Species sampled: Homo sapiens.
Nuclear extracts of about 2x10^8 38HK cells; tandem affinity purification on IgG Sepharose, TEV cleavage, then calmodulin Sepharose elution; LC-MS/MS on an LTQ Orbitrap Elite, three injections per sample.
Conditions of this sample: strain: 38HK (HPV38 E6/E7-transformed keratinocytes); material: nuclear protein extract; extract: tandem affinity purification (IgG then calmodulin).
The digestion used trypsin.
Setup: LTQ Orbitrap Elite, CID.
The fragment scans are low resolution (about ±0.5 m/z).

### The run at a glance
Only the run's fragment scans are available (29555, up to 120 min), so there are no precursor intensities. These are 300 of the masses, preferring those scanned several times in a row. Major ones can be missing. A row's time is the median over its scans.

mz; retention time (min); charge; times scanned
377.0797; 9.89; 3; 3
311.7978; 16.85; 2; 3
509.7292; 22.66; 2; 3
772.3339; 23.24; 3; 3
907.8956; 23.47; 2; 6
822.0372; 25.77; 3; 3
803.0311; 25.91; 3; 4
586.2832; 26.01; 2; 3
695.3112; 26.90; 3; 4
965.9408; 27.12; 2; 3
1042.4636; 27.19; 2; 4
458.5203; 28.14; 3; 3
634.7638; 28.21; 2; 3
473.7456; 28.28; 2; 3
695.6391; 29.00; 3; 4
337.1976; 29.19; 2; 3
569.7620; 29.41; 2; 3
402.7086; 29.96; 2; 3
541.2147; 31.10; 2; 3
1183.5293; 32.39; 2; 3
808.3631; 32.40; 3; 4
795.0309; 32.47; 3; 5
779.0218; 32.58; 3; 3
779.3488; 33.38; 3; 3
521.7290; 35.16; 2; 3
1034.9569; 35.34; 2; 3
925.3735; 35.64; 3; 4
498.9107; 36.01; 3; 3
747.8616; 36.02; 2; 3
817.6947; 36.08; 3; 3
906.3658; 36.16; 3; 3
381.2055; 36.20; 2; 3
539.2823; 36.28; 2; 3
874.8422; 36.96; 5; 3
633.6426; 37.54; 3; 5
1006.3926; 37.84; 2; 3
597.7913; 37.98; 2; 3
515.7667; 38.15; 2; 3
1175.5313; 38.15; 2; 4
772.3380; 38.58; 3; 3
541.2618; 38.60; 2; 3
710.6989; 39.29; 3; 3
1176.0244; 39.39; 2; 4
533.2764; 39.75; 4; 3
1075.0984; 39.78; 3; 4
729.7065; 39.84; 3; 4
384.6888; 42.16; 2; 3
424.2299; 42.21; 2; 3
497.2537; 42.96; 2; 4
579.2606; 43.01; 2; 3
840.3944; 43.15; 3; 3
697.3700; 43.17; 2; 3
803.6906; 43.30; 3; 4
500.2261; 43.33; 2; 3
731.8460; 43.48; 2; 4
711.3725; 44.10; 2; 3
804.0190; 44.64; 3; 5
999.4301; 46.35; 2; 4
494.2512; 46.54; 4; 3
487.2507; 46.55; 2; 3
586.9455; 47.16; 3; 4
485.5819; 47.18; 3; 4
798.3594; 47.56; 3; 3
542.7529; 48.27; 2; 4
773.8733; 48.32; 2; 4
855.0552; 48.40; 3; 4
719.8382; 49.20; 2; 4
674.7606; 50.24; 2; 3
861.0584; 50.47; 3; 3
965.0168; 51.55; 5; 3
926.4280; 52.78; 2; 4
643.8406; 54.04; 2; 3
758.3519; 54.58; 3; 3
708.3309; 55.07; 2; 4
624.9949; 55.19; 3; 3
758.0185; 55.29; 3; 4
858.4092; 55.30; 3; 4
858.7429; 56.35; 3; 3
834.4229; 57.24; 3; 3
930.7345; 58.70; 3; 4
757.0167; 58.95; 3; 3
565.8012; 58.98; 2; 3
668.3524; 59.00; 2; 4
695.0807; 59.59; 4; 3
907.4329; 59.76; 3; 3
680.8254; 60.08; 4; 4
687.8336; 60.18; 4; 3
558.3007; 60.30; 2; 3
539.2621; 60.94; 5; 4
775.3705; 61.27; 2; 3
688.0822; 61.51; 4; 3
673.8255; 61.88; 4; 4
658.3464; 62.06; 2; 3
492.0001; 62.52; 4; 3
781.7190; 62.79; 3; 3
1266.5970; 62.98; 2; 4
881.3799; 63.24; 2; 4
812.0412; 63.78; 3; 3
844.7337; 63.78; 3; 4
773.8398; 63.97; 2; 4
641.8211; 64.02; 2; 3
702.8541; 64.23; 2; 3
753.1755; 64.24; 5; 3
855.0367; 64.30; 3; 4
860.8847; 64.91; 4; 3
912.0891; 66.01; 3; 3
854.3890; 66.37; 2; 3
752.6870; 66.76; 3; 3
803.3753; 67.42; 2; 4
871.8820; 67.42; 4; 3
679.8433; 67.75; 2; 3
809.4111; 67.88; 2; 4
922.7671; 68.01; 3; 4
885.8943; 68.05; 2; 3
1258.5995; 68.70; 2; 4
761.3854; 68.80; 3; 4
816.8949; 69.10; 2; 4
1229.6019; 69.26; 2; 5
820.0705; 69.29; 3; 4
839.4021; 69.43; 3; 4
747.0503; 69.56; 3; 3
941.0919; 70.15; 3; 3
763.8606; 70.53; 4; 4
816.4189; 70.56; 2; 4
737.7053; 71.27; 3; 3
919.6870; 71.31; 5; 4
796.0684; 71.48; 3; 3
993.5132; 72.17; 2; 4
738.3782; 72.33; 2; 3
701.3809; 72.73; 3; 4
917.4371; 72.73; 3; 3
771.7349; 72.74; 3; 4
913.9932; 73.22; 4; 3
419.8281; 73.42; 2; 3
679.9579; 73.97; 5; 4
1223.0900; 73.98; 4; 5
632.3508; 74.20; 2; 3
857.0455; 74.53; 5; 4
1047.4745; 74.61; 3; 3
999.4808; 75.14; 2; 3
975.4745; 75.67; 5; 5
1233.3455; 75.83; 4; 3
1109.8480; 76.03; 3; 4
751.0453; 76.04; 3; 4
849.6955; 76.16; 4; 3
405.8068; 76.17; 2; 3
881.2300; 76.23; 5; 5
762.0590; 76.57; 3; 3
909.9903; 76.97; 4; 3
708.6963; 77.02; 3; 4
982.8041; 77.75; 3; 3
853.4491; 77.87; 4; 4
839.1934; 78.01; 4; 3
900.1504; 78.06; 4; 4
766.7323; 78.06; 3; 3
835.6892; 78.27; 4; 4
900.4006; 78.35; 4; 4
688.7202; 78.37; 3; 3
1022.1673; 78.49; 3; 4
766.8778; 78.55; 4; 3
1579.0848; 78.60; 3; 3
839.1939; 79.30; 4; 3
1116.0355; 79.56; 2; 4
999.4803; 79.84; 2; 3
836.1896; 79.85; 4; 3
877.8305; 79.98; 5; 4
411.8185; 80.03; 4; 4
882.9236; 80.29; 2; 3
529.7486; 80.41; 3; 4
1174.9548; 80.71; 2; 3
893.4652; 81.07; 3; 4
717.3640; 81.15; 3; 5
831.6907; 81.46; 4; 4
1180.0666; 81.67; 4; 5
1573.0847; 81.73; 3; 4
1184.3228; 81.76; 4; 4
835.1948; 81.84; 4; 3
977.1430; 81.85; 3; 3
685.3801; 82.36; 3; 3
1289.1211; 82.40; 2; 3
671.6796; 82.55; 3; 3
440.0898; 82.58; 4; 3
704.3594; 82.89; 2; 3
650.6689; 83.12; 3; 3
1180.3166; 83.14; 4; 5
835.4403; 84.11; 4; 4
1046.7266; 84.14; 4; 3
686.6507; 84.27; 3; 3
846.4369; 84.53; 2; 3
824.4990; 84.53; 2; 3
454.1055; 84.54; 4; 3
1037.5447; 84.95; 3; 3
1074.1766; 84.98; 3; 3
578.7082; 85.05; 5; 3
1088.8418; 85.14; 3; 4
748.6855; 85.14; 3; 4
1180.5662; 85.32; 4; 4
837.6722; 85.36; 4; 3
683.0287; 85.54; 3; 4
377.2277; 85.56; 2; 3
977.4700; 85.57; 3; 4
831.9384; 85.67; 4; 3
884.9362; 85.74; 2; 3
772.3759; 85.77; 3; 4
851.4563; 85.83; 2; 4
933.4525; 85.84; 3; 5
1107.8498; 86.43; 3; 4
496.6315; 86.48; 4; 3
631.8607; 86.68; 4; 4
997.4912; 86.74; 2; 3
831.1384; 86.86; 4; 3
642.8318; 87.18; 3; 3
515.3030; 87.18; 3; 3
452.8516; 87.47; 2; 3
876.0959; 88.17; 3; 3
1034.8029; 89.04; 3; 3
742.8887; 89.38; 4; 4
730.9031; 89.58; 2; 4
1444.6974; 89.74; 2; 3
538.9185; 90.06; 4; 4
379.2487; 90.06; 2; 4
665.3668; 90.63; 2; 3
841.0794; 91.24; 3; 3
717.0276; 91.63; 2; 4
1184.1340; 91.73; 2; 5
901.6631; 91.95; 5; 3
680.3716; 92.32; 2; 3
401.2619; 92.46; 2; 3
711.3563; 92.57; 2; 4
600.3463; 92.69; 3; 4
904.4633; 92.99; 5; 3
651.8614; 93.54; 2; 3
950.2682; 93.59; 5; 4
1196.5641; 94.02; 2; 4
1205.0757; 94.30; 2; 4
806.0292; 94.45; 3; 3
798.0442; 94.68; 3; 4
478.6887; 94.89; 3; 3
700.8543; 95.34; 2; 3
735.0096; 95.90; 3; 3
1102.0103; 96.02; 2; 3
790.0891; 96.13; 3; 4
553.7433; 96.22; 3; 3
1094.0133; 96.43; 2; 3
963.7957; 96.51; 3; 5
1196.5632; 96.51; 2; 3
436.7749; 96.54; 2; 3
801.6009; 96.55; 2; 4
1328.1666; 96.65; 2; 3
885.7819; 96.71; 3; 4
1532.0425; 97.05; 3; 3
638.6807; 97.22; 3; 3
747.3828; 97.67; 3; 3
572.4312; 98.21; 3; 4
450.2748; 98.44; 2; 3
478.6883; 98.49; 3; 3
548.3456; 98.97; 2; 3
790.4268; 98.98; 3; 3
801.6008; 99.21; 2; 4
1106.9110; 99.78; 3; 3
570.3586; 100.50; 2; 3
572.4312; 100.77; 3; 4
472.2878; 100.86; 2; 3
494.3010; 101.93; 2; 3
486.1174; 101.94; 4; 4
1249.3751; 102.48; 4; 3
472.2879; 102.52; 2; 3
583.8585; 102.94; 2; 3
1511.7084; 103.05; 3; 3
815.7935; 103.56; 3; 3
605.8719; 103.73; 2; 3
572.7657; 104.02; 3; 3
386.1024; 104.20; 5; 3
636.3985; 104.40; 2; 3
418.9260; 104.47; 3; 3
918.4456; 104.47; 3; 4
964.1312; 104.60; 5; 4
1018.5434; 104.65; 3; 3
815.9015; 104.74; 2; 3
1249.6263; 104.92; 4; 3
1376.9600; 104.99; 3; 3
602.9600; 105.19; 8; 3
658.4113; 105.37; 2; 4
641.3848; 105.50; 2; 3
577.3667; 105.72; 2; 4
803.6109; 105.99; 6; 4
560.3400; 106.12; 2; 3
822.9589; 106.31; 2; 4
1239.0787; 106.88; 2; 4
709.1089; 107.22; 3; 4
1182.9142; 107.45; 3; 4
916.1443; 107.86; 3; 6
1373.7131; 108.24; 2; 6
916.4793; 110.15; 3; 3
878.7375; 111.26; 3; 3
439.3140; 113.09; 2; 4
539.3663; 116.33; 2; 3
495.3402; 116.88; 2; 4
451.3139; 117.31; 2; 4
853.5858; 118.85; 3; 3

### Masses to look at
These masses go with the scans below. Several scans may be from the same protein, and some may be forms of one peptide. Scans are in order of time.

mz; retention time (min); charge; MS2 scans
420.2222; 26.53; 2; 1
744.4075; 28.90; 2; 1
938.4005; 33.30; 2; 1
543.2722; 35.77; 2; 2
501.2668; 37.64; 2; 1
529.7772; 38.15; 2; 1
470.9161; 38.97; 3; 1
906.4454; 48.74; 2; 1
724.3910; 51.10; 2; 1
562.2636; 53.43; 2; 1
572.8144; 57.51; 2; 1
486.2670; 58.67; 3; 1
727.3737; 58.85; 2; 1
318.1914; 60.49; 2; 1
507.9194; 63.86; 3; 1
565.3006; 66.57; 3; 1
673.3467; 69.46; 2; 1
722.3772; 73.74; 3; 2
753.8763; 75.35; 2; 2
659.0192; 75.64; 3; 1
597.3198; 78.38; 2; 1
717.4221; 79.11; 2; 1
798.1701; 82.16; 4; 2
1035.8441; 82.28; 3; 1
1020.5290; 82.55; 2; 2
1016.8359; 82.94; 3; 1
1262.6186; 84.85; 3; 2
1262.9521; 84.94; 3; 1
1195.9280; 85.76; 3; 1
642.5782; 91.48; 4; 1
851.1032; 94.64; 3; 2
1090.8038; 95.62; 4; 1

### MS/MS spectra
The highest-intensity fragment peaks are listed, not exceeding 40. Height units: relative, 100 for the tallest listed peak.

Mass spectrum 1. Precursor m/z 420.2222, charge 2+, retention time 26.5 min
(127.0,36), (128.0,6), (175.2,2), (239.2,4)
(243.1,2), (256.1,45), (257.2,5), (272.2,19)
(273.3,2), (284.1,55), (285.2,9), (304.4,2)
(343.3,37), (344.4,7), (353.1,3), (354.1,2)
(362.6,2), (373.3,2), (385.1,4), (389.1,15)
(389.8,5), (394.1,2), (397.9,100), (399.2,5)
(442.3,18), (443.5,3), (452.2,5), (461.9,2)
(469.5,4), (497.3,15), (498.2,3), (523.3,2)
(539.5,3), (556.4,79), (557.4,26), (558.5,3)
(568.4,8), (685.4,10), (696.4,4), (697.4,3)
Fragment matches:
175.2	y1+ +R
272.2	y2+ +P
343.3	y3+ +A
442.3	y4+ +V
556.4	y5+ +N
685.4	y6+ +E
284.1	b2+ +[+57.0215]-PE
497.3	b4+ +NV
568.4	b5+ +A
127.0	a1+
256.1	a2+
443.5	y4+ 13C
498.2	b4+ 13C
557.4	y5+ 13C
Potential peptides:
1. [+57.0215]-PENVAPR - moderate, 75%

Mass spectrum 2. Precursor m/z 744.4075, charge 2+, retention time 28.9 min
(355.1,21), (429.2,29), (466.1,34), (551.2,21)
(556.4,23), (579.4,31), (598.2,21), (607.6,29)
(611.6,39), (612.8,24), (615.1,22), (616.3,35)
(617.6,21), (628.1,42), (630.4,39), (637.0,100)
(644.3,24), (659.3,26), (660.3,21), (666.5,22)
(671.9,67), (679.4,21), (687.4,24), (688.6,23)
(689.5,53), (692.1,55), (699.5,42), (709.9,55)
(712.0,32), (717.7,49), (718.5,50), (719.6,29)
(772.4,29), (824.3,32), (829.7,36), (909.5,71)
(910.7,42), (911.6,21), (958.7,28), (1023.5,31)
Fragment matches:
659.3	y5+
772.4	y6+ +L
909.5	y7+ +H
637.0	y10++ +HLL
466.1	b4+
579.4	b5+ +L
607.6	b10++
551.2	a5+
910.7	y7+ 13C
Potential peptides:
1. SQHLLHLQQQQK - very high, 99%

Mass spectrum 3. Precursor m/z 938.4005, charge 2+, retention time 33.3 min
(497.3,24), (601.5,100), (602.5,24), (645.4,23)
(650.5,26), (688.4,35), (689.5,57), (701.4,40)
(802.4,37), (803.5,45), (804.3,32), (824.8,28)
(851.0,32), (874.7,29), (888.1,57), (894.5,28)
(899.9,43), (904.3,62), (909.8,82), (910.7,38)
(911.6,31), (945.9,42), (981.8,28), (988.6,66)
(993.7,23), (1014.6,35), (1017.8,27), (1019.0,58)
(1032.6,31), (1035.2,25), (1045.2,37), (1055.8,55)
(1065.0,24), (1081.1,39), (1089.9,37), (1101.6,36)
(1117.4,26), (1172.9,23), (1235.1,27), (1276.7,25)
Fragment matches:
601.5	y6+
688.4	y7+ +S
803.5	y8+ +D
988.6	y10+ +GQ
645.4	y13++ +GDE
602.5	y6+ 13C
Potential peptides:
1. AASVEEGDEGQDSPGGQSR - high, 90%

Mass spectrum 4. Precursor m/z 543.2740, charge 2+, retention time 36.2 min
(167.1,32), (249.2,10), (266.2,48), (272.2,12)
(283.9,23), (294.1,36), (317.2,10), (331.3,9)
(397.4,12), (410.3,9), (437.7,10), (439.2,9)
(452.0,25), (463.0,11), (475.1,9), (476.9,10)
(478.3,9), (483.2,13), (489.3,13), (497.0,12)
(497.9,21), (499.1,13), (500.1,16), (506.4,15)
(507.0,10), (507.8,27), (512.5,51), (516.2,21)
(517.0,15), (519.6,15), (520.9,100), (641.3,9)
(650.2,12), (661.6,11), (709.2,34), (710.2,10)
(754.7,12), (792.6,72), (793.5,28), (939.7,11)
Fragment matches: none
Potential peptides: none found

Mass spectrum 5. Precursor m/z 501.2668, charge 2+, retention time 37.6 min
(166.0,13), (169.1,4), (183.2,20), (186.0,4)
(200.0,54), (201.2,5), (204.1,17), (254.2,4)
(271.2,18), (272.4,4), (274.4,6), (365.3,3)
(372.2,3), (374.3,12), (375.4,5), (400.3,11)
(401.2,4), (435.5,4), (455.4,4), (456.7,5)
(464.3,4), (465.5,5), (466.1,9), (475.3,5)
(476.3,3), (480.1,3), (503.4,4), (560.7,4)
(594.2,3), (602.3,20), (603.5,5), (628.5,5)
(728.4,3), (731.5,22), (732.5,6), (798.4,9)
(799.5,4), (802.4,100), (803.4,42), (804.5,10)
Fragment matches:
204.1	y2+ +GK
374.3	y4+ +GL
503.4	y5+ +E
602.3	y6+ +V
731.5	y7+ +E
802.4	y8+ +A
466.1	y9++ +Q
200.0	b2+ +AQ
271.2	b3+ +A
400.3	b4+ +E
628.5	b6+ +VE
798.4	b8+ +GL
183.2	b2-NH3+
254.2	b3-NH3+
372.2	a4+
401.2	b4+ 13C
603.5	y6+ 13C
732.5	y7+ 13C
799.5	b8+ 13C
803.4	y8+ 13C
Potential peptides:
1. AQAEVEGLGK - very high, 99%

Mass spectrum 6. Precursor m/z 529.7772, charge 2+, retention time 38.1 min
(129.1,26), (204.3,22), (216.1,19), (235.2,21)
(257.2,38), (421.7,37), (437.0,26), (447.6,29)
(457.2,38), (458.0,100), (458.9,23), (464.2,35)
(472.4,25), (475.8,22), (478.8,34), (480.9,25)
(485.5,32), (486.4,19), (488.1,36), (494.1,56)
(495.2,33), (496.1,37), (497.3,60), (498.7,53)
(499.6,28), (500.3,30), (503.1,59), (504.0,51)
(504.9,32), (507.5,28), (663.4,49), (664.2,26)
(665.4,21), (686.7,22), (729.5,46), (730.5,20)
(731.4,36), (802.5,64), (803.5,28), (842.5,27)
Against scan 5, this peptide measures about 57.02 Da heavier. Recurring here: that scan's y2+, y7+ and y8+. Shifted by that mass: scan 5's b2+ to 257.2, b4+ to 457.2.
Fragment matches:
204.3	y2+ +GK
731.4	y7+
802.5	y8+ +A
129.1	b1+ +[+57.0215]-A
257.2	b2+ +Q
457.2	b4+ +AE
803.5	y8+ 13C
Potential peptides:
1. [+57.0215]-AQAEVEGLGK - moderate, 70%

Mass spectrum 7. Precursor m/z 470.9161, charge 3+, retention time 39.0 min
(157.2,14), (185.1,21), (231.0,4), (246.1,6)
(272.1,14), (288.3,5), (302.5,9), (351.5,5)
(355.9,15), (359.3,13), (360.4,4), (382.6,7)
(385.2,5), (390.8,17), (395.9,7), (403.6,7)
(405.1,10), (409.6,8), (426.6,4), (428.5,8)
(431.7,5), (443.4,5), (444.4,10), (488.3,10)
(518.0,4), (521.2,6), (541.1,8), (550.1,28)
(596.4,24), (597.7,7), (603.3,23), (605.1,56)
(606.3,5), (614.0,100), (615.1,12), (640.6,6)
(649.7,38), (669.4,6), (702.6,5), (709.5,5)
Fragment matches:
246.1	y2+ +AR
359.3	y3+ +L
488.3	y4+ +E
603.3	y5+ +D
302.5	y5++
521.2	y9++
550.1	y10++ +G
614.0	y11++ +Q
409.6	y11+++
649.7	y12++ +A
185.1	b2+ +LA
709.5	b7+
405.1	b8++ +V
360.4	y3+ 13C
Potential peptides:
1. LAQGHTTVDELAR - very high, 99%

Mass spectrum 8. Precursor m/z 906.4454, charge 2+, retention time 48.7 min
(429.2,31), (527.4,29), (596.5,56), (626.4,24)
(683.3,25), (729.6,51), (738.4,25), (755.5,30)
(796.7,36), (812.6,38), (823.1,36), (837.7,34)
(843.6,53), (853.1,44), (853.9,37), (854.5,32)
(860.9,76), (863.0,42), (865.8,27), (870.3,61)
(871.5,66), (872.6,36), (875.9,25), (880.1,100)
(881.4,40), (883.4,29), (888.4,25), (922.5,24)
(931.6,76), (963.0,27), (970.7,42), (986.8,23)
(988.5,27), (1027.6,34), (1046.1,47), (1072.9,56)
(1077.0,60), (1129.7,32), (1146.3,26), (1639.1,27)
Fragment matches: none
Potential peptides: no reliable match

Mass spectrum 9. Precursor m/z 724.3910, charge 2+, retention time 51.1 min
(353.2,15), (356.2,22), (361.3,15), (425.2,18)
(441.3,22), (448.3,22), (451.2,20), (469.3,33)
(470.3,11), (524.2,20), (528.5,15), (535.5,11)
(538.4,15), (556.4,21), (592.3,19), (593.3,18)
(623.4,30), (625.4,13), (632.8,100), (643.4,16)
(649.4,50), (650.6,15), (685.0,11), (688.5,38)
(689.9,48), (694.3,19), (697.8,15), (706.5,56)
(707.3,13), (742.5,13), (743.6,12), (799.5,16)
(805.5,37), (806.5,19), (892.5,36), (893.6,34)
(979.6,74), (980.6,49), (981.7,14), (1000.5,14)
Fragment matches:
361.3	y3+ +TIK
448.3	y4+ +S
535.5	y5+ +S
592.3	y6+ +G
649.4	y7+ +G
706.5	y8+ +G
805.5	y9+ +V
892.5	y10+ +S
979.6	y11+ +S
632.8	y15++
356.2	b5+
469.3	b6+ +L
556.4	b7+ +S
643.4	b8+ +S
742.5	b9+ +V
799.5	b10+ +G
1000.5	b13+ +GGS
538.4	b7-H2O+
625.4	b8-H2O+
441.3	a6+
528.5	a7+
470.3	b6+ 13C
650.6	y7+ 13C
707.3	y8+ 13C
806.5	y9+ 13C
980.6	y11+ 13C
Potential peptides:
1. AIGGGLSSVGGGSSTIK - very high, 99%

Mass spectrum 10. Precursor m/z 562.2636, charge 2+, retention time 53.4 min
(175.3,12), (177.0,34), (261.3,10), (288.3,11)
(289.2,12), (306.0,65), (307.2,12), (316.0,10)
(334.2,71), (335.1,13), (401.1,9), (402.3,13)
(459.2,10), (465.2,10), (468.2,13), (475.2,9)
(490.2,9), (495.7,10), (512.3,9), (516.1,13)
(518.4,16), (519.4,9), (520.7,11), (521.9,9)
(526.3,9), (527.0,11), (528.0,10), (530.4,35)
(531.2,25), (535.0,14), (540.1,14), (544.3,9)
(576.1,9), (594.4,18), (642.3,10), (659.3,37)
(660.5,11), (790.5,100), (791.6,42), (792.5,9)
Fragment matches:
175.3	y1+ +R
288.3	y2+ +L
402.3	y3+ +N
530.4	y4+ +Q
659.3	y5+ +E
790.5	y6+ +M
334.2	b2+ +[+57.0215]-FE
465.2	b3+ +M
594.4	b4+ +E
660.5	y5+ 13C
791.6	y6+ 13C
Potential peptides:
1. [+57.0215]-FEMEQNLR - low, 60%
2. FE[+57.0215]MEQNLR - very low, 10%
These differ only in where the modification sits.

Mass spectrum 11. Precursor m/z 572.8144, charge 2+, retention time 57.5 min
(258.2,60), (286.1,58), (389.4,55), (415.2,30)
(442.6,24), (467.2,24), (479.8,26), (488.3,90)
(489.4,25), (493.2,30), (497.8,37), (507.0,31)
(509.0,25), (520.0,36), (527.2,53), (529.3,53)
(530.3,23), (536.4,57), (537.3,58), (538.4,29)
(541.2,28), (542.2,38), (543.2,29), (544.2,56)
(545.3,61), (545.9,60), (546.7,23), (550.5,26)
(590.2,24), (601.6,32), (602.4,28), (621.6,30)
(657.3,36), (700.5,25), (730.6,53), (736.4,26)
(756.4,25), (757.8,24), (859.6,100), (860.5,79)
Fragment matches:
389.4	y3+ +TLR
488.3	y4+ +V
601.6	y5+ +I
730.6	y6+ +E
859.6	y7+ +E
286.1	b2+ +[+57.0215]-VE
415.2	b3+ +E
544.2	b4+ +E
657.3	b5+ +I
756.4	b6+ +V
258.2	a2+
489.4	y4+ 13C
Potential peptides:
1. [+57.0215]-VEEEIVTLR - moderate, 65%
2. VE[+57.0215]EEIVTLR - very low, 5%
These differ only in where the modification sits.

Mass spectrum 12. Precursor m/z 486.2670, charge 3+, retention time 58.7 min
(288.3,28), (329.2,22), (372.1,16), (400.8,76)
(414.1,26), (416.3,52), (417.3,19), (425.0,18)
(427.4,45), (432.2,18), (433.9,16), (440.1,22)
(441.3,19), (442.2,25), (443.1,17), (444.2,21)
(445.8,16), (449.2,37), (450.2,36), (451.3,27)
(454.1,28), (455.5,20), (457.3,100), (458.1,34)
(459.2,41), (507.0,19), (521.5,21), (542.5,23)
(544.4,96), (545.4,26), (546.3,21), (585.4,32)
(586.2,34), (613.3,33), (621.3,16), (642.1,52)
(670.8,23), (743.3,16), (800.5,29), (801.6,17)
Fragment matches:
288.3	y2+ +LR
416.3	y3+ +Q
544.4	y4+ +Q
329.2	y5++ +L
414.1	b3+ +[+57.0215]-RSI
542.5	b4+ +Q
800.5	b6+ +EE
400.8	b6++
457.3	b7++ +L
521.5	b8++ +Q
585.4	b9++ +Q
642.1	b10++ +L
417.3	y3+ 13C
545.4	y4+ 13C
801.6	b6+ 13C
Potential peptides:
1. [+57.0215]-RSIQEELQQLR - moderate, 65%

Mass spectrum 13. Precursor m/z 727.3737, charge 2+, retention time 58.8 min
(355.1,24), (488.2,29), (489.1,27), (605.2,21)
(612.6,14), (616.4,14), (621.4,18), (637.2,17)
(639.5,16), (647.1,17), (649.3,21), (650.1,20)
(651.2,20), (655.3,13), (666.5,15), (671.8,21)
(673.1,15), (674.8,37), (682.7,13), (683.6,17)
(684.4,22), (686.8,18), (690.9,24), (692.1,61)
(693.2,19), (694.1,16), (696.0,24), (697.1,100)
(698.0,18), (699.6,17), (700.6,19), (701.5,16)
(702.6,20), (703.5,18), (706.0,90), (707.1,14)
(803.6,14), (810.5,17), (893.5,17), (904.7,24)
Fragment matches:
488.2	y4+
803.6	y7+ +TVD
904.7	y8+ +T
651.2	b6+
684.4	y6-H2O+
Potential peptides:
1. [+43.0058]-LAQGHTTVDELAR - low, 40%

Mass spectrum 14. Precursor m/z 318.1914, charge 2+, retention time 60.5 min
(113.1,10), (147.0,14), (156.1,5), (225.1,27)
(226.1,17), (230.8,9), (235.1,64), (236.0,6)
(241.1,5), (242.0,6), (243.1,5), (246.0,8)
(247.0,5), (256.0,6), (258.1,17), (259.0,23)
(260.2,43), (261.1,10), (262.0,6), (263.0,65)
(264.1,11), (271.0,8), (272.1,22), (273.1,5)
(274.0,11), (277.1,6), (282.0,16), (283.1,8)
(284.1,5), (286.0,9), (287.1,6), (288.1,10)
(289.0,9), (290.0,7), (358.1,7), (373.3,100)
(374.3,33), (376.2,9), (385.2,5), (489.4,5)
Fragment matches: none
Potential peptides: no confident match

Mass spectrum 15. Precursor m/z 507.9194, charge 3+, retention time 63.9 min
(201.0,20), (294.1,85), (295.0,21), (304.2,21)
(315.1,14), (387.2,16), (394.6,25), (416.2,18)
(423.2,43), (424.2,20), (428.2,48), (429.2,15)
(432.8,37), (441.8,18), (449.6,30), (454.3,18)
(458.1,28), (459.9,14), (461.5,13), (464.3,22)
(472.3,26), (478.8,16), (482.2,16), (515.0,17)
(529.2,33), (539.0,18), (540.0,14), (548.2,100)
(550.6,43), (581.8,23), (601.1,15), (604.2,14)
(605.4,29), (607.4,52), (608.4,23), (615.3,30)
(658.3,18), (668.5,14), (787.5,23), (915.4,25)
Fragment matches:
294.1	y2+ +FK
423.2	y3+ +E
607.4	y5+ +IA
304.2	y5++
432.8	y7++ +EQ
548.2	y9++ +TE
604.2	y10++ +L
668.5	y11++ +Q
315.1	b3+ +ADQ
428.2	b4+ +L
529.2	b5+ +T
658.3	b6+ +E
787.5	b7+ +E
394.6	b7++
915.4	b8+ +Q
458.1	b8++
515.0	b9++ +I
550.6	b10++ +A
615.3	b11++ +E
429.2	b4+ 13C
608.4	y5+ 13C
Potential peptides:
1. ADQLTEEQIAEFK - very high, 99%

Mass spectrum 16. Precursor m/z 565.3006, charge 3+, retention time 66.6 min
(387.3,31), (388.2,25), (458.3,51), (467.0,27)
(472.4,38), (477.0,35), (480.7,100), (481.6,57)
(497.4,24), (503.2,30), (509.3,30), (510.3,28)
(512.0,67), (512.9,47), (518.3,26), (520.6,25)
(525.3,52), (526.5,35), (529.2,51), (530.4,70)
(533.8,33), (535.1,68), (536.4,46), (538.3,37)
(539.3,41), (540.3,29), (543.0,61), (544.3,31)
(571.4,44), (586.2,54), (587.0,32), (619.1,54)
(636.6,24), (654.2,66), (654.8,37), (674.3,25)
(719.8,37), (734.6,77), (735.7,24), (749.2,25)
Fragment matches:
387.3	y3+ +VLR
458.3	y4+ +A
571.4	y5+ +L
734.6	y6+ +Y
480.7	b8++
619.1	b10++ +YL
735.7	y6+ 13C
Potential peptides:
1. [+57.0215]-RTSSEDNLYLAVLR - very low, 30%

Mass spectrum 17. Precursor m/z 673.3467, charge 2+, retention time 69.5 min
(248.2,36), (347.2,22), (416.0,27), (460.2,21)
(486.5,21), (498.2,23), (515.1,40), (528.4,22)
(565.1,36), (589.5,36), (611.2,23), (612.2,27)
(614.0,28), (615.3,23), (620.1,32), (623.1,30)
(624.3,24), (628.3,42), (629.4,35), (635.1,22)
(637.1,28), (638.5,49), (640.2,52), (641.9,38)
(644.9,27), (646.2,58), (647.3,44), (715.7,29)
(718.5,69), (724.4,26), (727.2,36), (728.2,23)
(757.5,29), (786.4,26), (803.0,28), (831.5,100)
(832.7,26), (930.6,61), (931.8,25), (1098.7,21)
Fragment matches:
248.2	y2+ +TK
347.2	y3+ +V
460.2	y4+ +I
589.5	y5+ +E
718.5	y6+ +E
831.5	y7+ +L
930.6	y8+ +V
644.9	y11++ +DGE[+57.0215]
416.0	b4+
515.1	b5+ +V
628.3	b6+ +L
757.5	b7+ +E
1098.7	b10+ or y9-H2O+
Potential peptides:
1. GDGE[+57.0215]VLEEIVTK - very low, 35%
2. GD[+57.0215]GEVLEEIVTK - very low, 20%
3. [+57.0215]-GDGEVLEEIVTK - very low, 15%
These differ only in where the modification sits.

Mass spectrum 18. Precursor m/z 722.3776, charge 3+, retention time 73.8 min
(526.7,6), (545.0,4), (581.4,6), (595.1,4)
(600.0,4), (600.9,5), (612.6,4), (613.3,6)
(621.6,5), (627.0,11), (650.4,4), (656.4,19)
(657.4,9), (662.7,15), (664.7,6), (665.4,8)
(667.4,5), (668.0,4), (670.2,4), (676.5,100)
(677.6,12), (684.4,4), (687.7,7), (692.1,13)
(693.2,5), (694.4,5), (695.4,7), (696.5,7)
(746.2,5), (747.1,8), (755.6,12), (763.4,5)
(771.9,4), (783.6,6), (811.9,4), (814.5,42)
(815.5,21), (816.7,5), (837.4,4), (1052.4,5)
Fragment matches:
656.4	y6+
814.5	y8+ +SA
600.9	y12++
837.4	b8+
627.0	b12++
676.5	b13++ +V
755.6	b15++ +SA
657.4	y6+ 13C
815.5	y8+ 13C
Potential peptides:
1. DHTSLALVQN[+0.9840]GDVSAPSAILR - moderate, 70%

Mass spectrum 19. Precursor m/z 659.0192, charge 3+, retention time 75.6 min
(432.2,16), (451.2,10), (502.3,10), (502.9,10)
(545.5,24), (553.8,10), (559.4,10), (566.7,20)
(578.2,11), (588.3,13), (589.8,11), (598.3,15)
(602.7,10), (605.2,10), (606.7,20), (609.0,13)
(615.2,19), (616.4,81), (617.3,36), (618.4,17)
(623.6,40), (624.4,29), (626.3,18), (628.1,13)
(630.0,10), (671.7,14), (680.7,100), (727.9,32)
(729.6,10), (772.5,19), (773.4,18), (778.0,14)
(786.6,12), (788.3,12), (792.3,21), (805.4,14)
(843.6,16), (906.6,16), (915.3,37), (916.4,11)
Fragment matches:
432.2	y4+
545.5	y5+ +L
616.4	y6+ +A
729.6	y7+ +I
843.6	y8+ +N
502.3	y9++ +C[+57.0215]
623.6	b11++
680.7	b12++ +I
772.5	b14++ +AL
915.3	b17++ +DAV
617.3	y6+ 13C
Potential peptides:
1. AISRWSSLAC[+57.0215]NIALDAVK - very high, 99%

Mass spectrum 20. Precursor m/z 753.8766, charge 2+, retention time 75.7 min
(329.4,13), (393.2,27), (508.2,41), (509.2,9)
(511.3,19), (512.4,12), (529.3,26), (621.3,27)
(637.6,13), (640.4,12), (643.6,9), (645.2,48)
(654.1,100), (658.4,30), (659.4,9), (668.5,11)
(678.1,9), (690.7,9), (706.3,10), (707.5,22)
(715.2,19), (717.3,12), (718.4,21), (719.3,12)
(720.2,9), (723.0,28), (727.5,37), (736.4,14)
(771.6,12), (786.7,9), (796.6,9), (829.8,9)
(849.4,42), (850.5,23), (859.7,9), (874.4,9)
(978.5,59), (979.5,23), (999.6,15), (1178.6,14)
Fragment matches:
393.2	y3+ +SMR
508.2	y4+ +D
621.3	y5+ +L
736.4	y6+ +D
849.4	y7+ +I
978.5	y8+ +E
1178.6	y10+ +SL
654.1	y11++ +Q
529.3	b5+
658.4	b6+ +E
771.6	b7+ +I
999.6	b9+ +DL
718.4	y6-H2O+
511.3	b5-H2O+
640.4	b6-H2O+
509.2	y4+ 13C
659.4	b6+ 13C
850.5	y7+ 13C
979.5	y8+ 13C
Potential peptides:
1. TVQSLEIDLDSMR - very high, 99%

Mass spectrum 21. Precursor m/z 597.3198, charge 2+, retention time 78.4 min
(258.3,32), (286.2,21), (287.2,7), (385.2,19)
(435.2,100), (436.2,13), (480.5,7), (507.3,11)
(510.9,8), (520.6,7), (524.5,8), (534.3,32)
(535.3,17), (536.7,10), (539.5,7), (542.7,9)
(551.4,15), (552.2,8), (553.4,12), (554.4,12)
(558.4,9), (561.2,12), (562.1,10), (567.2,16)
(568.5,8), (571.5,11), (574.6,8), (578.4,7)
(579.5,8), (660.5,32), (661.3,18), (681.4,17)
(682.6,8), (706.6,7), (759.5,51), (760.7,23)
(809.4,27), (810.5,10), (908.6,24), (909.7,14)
Fragment matches:
435.2	y3+ +PYR
534.3	y4+ +V
681.4	y5+ +F
809.4	y6+ +Q
908.6	y7+ +V
286.2	b2+ +[+57.0215]-DI
385.2	b3+ +V
660.5	b5+ +QF
759.5	b6+ +V
258.3	a2+
436.2	y3+ 13C
661.3	b5+ 13C
760.7	b6+ 13C
810.5	y6+ 13C
909.7	y7+ 13C
Potential peptides:
1. [+57.0215]-DIVQFVPYR - moderate, 70%

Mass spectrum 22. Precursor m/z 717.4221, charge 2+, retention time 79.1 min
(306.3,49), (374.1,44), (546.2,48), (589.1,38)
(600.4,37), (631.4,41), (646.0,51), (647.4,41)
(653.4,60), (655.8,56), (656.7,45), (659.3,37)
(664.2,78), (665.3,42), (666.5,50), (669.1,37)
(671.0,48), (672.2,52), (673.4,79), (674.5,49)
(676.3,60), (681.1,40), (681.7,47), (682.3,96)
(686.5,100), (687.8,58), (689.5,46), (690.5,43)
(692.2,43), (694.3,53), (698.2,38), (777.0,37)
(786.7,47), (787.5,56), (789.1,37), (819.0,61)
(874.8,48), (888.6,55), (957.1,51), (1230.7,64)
Fragment matches:
374.1	y4+
673.4	y7+ +VIS
787.5	y9+ +GG
888.6	y10+ +T
546.2	b4+
647.4	b5+ +T
1230.7	b12+
306.3	a2+
Potential peptides:
1. [+57.0215]-YILVTGGVISGIGK - very low, 35%

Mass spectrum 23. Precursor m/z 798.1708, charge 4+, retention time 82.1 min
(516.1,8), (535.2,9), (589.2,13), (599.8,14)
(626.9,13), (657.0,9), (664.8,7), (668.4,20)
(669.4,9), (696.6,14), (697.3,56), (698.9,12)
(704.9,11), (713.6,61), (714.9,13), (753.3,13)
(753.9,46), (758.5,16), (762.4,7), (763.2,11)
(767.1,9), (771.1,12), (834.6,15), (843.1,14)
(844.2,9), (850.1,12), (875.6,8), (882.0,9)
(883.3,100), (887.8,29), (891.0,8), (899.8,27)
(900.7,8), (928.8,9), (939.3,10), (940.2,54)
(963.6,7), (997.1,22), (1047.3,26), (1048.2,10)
Fragment matches:
668.4	y13++
697.3	y14++ +G
883.3	y17++ +C[+57.0215]VI
589.2	y17+++
626.9	y18+++ +L
664.8	y19+++ +N
1047.3	y20++ +T
850.1	y24+++
963.6	y27+++ +NLL
599.8	b11++
657.0	b12++ +N
713.6	b13++ +L
843.1	b15++ +C[+57.0215]V
899.8	b16++ +I
753.3	b7-H2O+ or y15++
Potential peptides:
1. AAC[+57.0215]NLLQRGITNLC[+57.0215]VIGGDGSLTGANLFRK - high, 90%

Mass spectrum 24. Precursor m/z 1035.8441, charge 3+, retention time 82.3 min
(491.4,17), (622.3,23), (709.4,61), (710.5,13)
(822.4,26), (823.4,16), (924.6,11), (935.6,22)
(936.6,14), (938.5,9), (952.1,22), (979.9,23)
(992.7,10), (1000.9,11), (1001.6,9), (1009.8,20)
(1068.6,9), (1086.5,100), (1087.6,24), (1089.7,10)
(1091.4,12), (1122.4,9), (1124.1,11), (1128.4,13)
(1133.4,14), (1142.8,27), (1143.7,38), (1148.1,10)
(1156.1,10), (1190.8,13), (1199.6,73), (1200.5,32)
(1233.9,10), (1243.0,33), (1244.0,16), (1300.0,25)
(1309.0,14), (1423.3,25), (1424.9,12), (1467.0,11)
Fragment matches:
491.4	y4+
622.3	y5+ +M
709.4	y6+ +S
822.4	y7+ +L
935.6	y8+ +I
979.9	b17++
1086.5	b19++ +NV
1142.8	b20++ +I
1243.0	b22++ +LS
1233.9	b22-H2O++
710.5	y6+ 13C
823.4	y7+ 13C
936.6	y8+ 13C
Potential peptides:
1. [+57.0215]-VLYDAEISQIHQSVTDTNVILSMDNSR - very low, 20%
2. VLYDAEISQIH[+57.0215]QSVTDTNVILSMDNSR - very low, 10%
These differ only in where the modification sits.

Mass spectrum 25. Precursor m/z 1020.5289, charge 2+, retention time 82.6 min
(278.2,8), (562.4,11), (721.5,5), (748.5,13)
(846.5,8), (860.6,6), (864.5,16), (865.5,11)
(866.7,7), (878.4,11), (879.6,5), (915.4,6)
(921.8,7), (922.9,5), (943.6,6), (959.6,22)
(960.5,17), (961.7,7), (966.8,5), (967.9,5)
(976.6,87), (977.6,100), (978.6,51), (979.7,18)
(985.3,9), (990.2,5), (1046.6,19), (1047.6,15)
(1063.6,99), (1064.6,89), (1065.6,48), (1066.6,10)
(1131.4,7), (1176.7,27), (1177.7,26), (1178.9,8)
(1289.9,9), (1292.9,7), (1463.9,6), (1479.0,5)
Fragment matches:
278.2	y2+ +MK
562.4	y5+ +NAV
748.5	y7+ +SV
976.6	y9+ +PM
1063.6	y10+ +S
1176.7	y11+ +L
1289.9	y12+ +L
1463.9	y14+ +SS
878.4	y16++ +QY
921.8	y17++ +S
864.5	b8+
977.6	b9+ +L
1292.9	b12+ +SPM
1479.0	b14+ +SV
846.5	b8-H2O+
959.6	b9-H2O+
1046.6	b10-H2O+
865.5	b8+ 13C
978.6	b9+ 13C
Potential peptides:
1. VVSQYSSLLSPMSVNAVMK - very high, 99%

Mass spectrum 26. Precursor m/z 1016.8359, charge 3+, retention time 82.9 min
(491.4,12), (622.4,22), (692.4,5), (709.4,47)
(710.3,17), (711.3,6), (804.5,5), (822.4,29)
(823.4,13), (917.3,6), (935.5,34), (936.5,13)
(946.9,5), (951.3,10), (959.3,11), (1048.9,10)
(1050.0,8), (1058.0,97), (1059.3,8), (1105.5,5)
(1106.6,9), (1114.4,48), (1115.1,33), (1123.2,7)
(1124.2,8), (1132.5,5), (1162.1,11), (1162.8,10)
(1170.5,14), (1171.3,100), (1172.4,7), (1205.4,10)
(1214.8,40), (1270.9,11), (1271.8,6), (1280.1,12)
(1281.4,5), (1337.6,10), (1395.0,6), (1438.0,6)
Fragment matches:
622.4	y5+
709.4	y6+ +S
822.4	y7+ +L
935.5	y8+ +I
959.3	y17++
1123.2	y20++ +SQI
951.3	b17++
1058.0	b19++ +NV
1114.4	b20++ +I
1438.0	b26++
692.4	y6-NH3+
1048.9	b19-H2O++
1205.4	b22-H2O++
491.4	b4+ or y4+
1170.5	b21++ or y21-H2O++
1270.9	b23-H2O++ or y23-H2O++
1280.1	b23++ or y23++
1337.6	y24++ or b24++
710.3	y6+ 13C
823.4	y7+ 13C
936.5	y8+ 13C
Potential peptides:
1. VLYDAEISQIHQSVTDTNVILSMDNSR - high, 90%

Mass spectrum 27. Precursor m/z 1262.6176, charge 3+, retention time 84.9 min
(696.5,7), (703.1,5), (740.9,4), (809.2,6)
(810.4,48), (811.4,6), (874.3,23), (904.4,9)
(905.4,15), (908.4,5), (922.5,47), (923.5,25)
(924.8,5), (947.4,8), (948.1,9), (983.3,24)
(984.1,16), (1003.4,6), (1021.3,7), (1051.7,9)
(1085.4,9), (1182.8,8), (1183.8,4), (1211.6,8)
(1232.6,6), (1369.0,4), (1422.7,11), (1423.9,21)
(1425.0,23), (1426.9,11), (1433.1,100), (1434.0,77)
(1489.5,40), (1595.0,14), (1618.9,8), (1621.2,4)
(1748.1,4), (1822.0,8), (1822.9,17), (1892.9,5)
Fragment matches:
810.4	y9+
923.5	y10+ +L
1051.7	y11+ +Q
1422.7	y16+
1618.9	y18+ +PV
874.3	y19++ +Q
983.3	y21++ +AF
1433.1	y31++
1489.5	y32++ +I
696.5	b6+
922.5	b8+ +II
1822.0	b18+
1892.9	b19+ +A
1182.8	b23++
1211.6	b24++ +G
905.4	b8-NH3+ or y10-H2O+
1423.9	y31-H2O++ or b29-NH3++
811.4	y9+ 13C
Potential peptides:
1. YFSSNPIIPSQSAASSAIAFQPVGTGGVQLC[+57.0215]GGGSTGSK - high, 90%

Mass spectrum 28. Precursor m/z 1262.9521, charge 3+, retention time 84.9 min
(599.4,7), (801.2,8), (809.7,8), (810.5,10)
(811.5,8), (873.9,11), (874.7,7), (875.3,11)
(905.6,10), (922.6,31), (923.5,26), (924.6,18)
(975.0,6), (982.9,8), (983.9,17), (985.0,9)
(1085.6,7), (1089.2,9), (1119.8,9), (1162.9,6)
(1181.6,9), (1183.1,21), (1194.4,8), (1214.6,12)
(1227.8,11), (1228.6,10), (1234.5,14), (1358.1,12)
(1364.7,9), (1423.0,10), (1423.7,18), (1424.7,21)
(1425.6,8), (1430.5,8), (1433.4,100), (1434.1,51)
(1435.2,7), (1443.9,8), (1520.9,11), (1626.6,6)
Fragment matches:
810.5	y9+
1423.0	y16+
873.9	y19++ +QPV
982.9	y21++ +AF
599.4	b5+
922.6	b8+ +PII
1234.5	b11+ +PSQ
905.6	b8-NH3+ or y10-H2O+
Potential peptides:
1. YFSSNPIIPSQSAASSAIAFQPVGTGGVQLC[+57.0215]GGGSTGSK selected as M+1 - very low, 25%
2. YFSSNPIIPSQSAASSAIAFQ[+0.9840]PVGTGGVQLC[+57.0215]GGGSTGSK - very low, 10%
3. YFSSNPIIPSQSAASSAIAFQPVGTGGVQ[+0.9840]LC[+57.0215]GGGSTGSK - very low, 10%
4. YFSSNPIIPSQ[+0.9840]SAASSAIAFQPVGTGGVQLC[+57.0215]GGGSTGSK - very low, 5%

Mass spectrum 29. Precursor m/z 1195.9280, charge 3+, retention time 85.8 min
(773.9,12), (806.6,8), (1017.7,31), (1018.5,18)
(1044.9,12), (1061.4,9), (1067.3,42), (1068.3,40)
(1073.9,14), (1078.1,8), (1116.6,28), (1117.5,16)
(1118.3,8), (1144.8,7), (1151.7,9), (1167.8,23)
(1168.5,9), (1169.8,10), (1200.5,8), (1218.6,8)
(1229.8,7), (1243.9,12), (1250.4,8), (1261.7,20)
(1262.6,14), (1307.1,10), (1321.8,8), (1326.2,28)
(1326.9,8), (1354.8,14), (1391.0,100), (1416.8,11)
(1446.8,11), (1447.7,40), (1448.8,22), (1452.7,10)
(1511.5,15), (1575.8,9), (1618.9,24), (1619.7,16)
Fragment matches:
1416.8	y13+
1017.7	y19++
1067.3	y20++ +V
1167.8	y22++ +TV
1218.6	y23++ +T
1261.7	y24++ +S
1326.2	y25++ +E
1391.0	y26++ +E
1511.5	y28++ +QI
1575.8	y29++ +Q
1618.9	y30++ +S
1151.7	b9+
1452.7	b12+ +TTV
1447.7	y27++ or b27-H2O++
Potential peptides:
1. YWSQQIEESTTVVTTQ[+0.9840]SAEVGAAETTLTELRR - very low, 25%

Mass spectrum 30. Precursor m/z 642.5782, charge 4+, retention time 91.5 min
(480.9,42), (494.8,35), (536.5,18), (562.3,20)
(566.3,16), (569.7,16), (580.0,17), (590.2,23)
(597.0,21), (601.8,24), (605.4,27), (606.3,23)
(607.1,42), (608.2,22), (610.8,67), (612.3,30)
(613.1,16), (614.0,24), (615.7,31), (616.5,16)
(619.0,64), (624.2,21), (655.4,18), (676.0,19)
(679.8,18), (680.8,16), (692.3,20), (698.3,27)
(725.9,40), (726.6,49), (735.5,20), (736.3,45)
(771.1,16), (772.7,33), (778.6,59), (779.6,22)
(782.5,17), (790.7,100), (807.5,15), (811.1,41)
Fragment matches:
624.2	y5+
619.0	y10++
725.9	y12++ +TI
790.7	y13++ +E
778.6	y19+++
494.8	b8++
Potential peptides:
1. M[+15.9949]SQLERNIETIINTFHQYSVK - very high, 99%

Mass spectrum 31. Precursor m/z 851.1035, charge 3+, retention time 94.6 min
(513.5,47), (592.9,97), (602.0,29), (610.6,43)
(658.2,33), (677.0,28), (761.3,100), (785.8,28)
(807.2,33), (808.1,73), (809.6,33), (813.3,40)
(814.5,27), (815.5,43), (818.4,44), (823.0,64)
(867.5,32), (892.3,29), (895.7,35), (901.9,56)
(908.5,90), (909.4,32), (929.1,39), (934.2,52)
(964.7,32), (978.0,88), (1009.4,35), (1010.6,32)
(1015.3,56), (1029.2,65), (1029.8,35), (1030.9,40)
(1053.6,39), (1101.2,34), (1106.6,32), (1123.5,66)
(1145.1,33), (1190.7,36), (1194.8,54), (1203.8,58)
Fragment matches:
761.3	y6+
908.5	y7+ +F
1009.4	y8+ +T
1123.5	y9+ +N
602.0	b10++
658.2	b11++ +I
964.7	b16++
909.4	y7+ 13C
Potential peptides:
1. MSQLERNIETIINTFHQYSVK - high, 90%

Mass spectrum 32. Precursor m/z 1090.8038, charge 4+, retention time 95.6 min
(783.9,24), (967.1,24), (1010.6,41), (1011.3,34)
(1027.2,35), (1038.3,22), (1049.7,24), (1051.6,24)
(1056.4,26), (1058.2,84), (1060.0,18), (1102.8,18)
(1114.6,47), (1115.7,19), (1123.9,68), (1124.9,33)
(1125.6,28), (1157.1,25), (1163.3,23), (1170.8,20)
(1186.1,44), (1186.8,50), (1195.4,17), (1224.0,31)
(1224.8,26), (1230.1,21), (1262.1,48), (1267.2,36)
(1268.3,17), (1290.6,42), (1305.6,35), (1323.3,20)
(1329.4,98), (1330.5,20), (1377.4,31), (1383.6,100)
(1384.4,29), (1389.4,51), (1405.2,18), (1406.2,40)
Fragment matches:
1102.8	y10+
967.1	y17++
1010.6	y18++ +S
1123.9	y20++ +IL
1389.4	y25++
1224.0	y33+++
1267.2	y34+++ +E
1383.6	y37+++ +YDA
1058.2	b19++
1011.3	b27+++
1125.6	b30+++ +NLD
Potential peptides:
1. VLYDAEISQIHQSVTDTN[+0.9840]VILSMDNSRNLDLDSIIAEVK - very low, 25%
2. VLYDAEISQ[+0.9840]IHQSVTDTNVILSMDNSRNLDLDSIIAEVK - very low, 25%
3. VLYDAEISQIHQ[+0.9840]SVTDTNVILSMDNSRNLDLDSIIAEVK - very low, 25%
4. VLYDAEISQIHQSVTDTNVILSMDNSRNLDLDSIIAEVK selected as M+1 - very low, 15%

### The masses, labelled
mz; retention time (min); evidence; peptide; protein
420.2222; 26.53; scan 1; [+57.0215]-PENVAPR (uncertain); CCT4, if the peptide is right
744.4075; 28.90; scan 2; SQHLLHLQQQQK; ZFP36L2
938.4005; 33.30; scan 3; AASVEEGDEGQDSPGGQSR; PLCH2
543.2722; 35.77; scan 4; unknown; -
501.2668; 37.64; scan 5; AQAEVEGLGK; PLEC
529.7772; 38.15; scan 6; [+57.0215]-AQAEVEGLGK (uncertain); PLEC, if the peptide is right
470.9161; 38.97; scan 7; LAQGHTTVDELAR; PLEC
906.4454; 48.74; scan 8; unknown; -
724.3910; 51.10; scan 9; AIGGGLSSVGGGSSTIK; KRT6A (or a close relative)
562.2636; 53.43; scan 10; [+57.0215]-FEMEQNLR (uncertain); KRT9 (or a close relative), if the peptide is right
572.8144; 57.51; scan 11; [+57.0215]-VEEEIVTLR (uncertain); TPD52L2, if the peptide is right
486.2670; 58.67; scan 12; [+57.0215]-RSIQEELQQLR (uncertain); PLEC, if the peptide is right
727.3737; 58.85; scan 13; [+43.0058]-LAQGHTTVDELAR (only a guess); PLEC, if the peptide is right
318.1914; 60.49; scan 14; unknown; -
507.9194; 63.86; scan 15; ADQLTEEQIAEFK; CALM1
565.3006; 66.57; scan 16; [+57.0215]-RTSSEDNLYLAVLR (only a guess); PLEC, if the peptide is right
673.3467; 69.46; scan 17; GDGE[+57.0215]VLEEIVTK (only a guess); ARL6IP4, if the peptide is right
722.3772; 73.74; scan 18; DHTSLALVQN[+0.9840]GDVSAPSAILR (uncertain); ANKRD40, if the peptide is right
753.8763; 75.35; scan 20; TVQSLEIDLDSMR; KRT18 (or a close relative)
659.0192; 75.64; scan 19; AISRWSSLAC[+57.0215]NIALDAVK; CCT3
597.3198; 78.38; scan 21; [+57.0215]-DIVQFVPYR (uncertain); CPNE1, if the peptide is right
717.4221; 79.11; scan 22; [+57.0215]-YILVTGGVISGIGK (only a guess); CTPS1 (or a close relative), if the peptide is right
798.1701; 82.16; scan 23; AAC[+57.0215]NLLQRGITNLC[+57.0215]VIGGDGSLTGANLFRK; PFKP
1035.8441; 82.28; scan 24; [+57.0215]-VLYDAEISQIHQSVTDTNVILSMDNSR (only a guess); KRT2 (or a close relative), if the peptide is right
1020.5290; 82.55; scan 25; VVSQYSSLLSPMSVNAVMK; CCT4
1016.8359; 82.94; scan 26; VLYDAEISQIHQSVTDTNVILSMDNSR; KRT2 (or a close relative)
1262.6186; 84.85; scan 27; YFSSNPIIPSQSAASSAIAFQPVGTGGVQLC[+57.0215]GGGSTGSK; CDSN
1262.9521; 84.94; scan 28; YFSSNPIIPSQSAASSAIAFQPVGTGGVQLC[+57.0215]GGGSTGSK selected as M+1 (only a guess); CDSN, if the peptide is right
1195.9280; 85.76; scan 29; YWSQQIEESTTVVTTQ[+0.9840]SAEVGAAETTLTELRR (only a guess); KRT18 (or a close relative), if the peptide is right
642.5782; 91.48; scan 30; M[+15.9949]SQLERNIETIINTFHQYSVK; S100A9
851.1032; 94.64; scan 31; MSQLERNIETIINTFHQYSVK; S100A9
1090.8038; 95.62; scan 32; VLYDAEISQIHQSVTDTN[+0.9840]VILSMDNSRNLDLDSIIAEVK (modification uncertain); KRT2 (or a close relative)

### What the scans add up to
- Scans 5 and 7: 2 peptides of Plectin (PLEC, Q15149). These scans cover residues 1166-1175 and 2809-2821 of its 4684 residues. Scans 6, 12 and 13 may belong here too.
- Scans 26 and 32: 2 peptides of Keratin, type II cytoskeletal 2 epidermal (KRT2, P35908). These scans cover residues 315-353 of its 639 residues. Scan 24 may belong here too.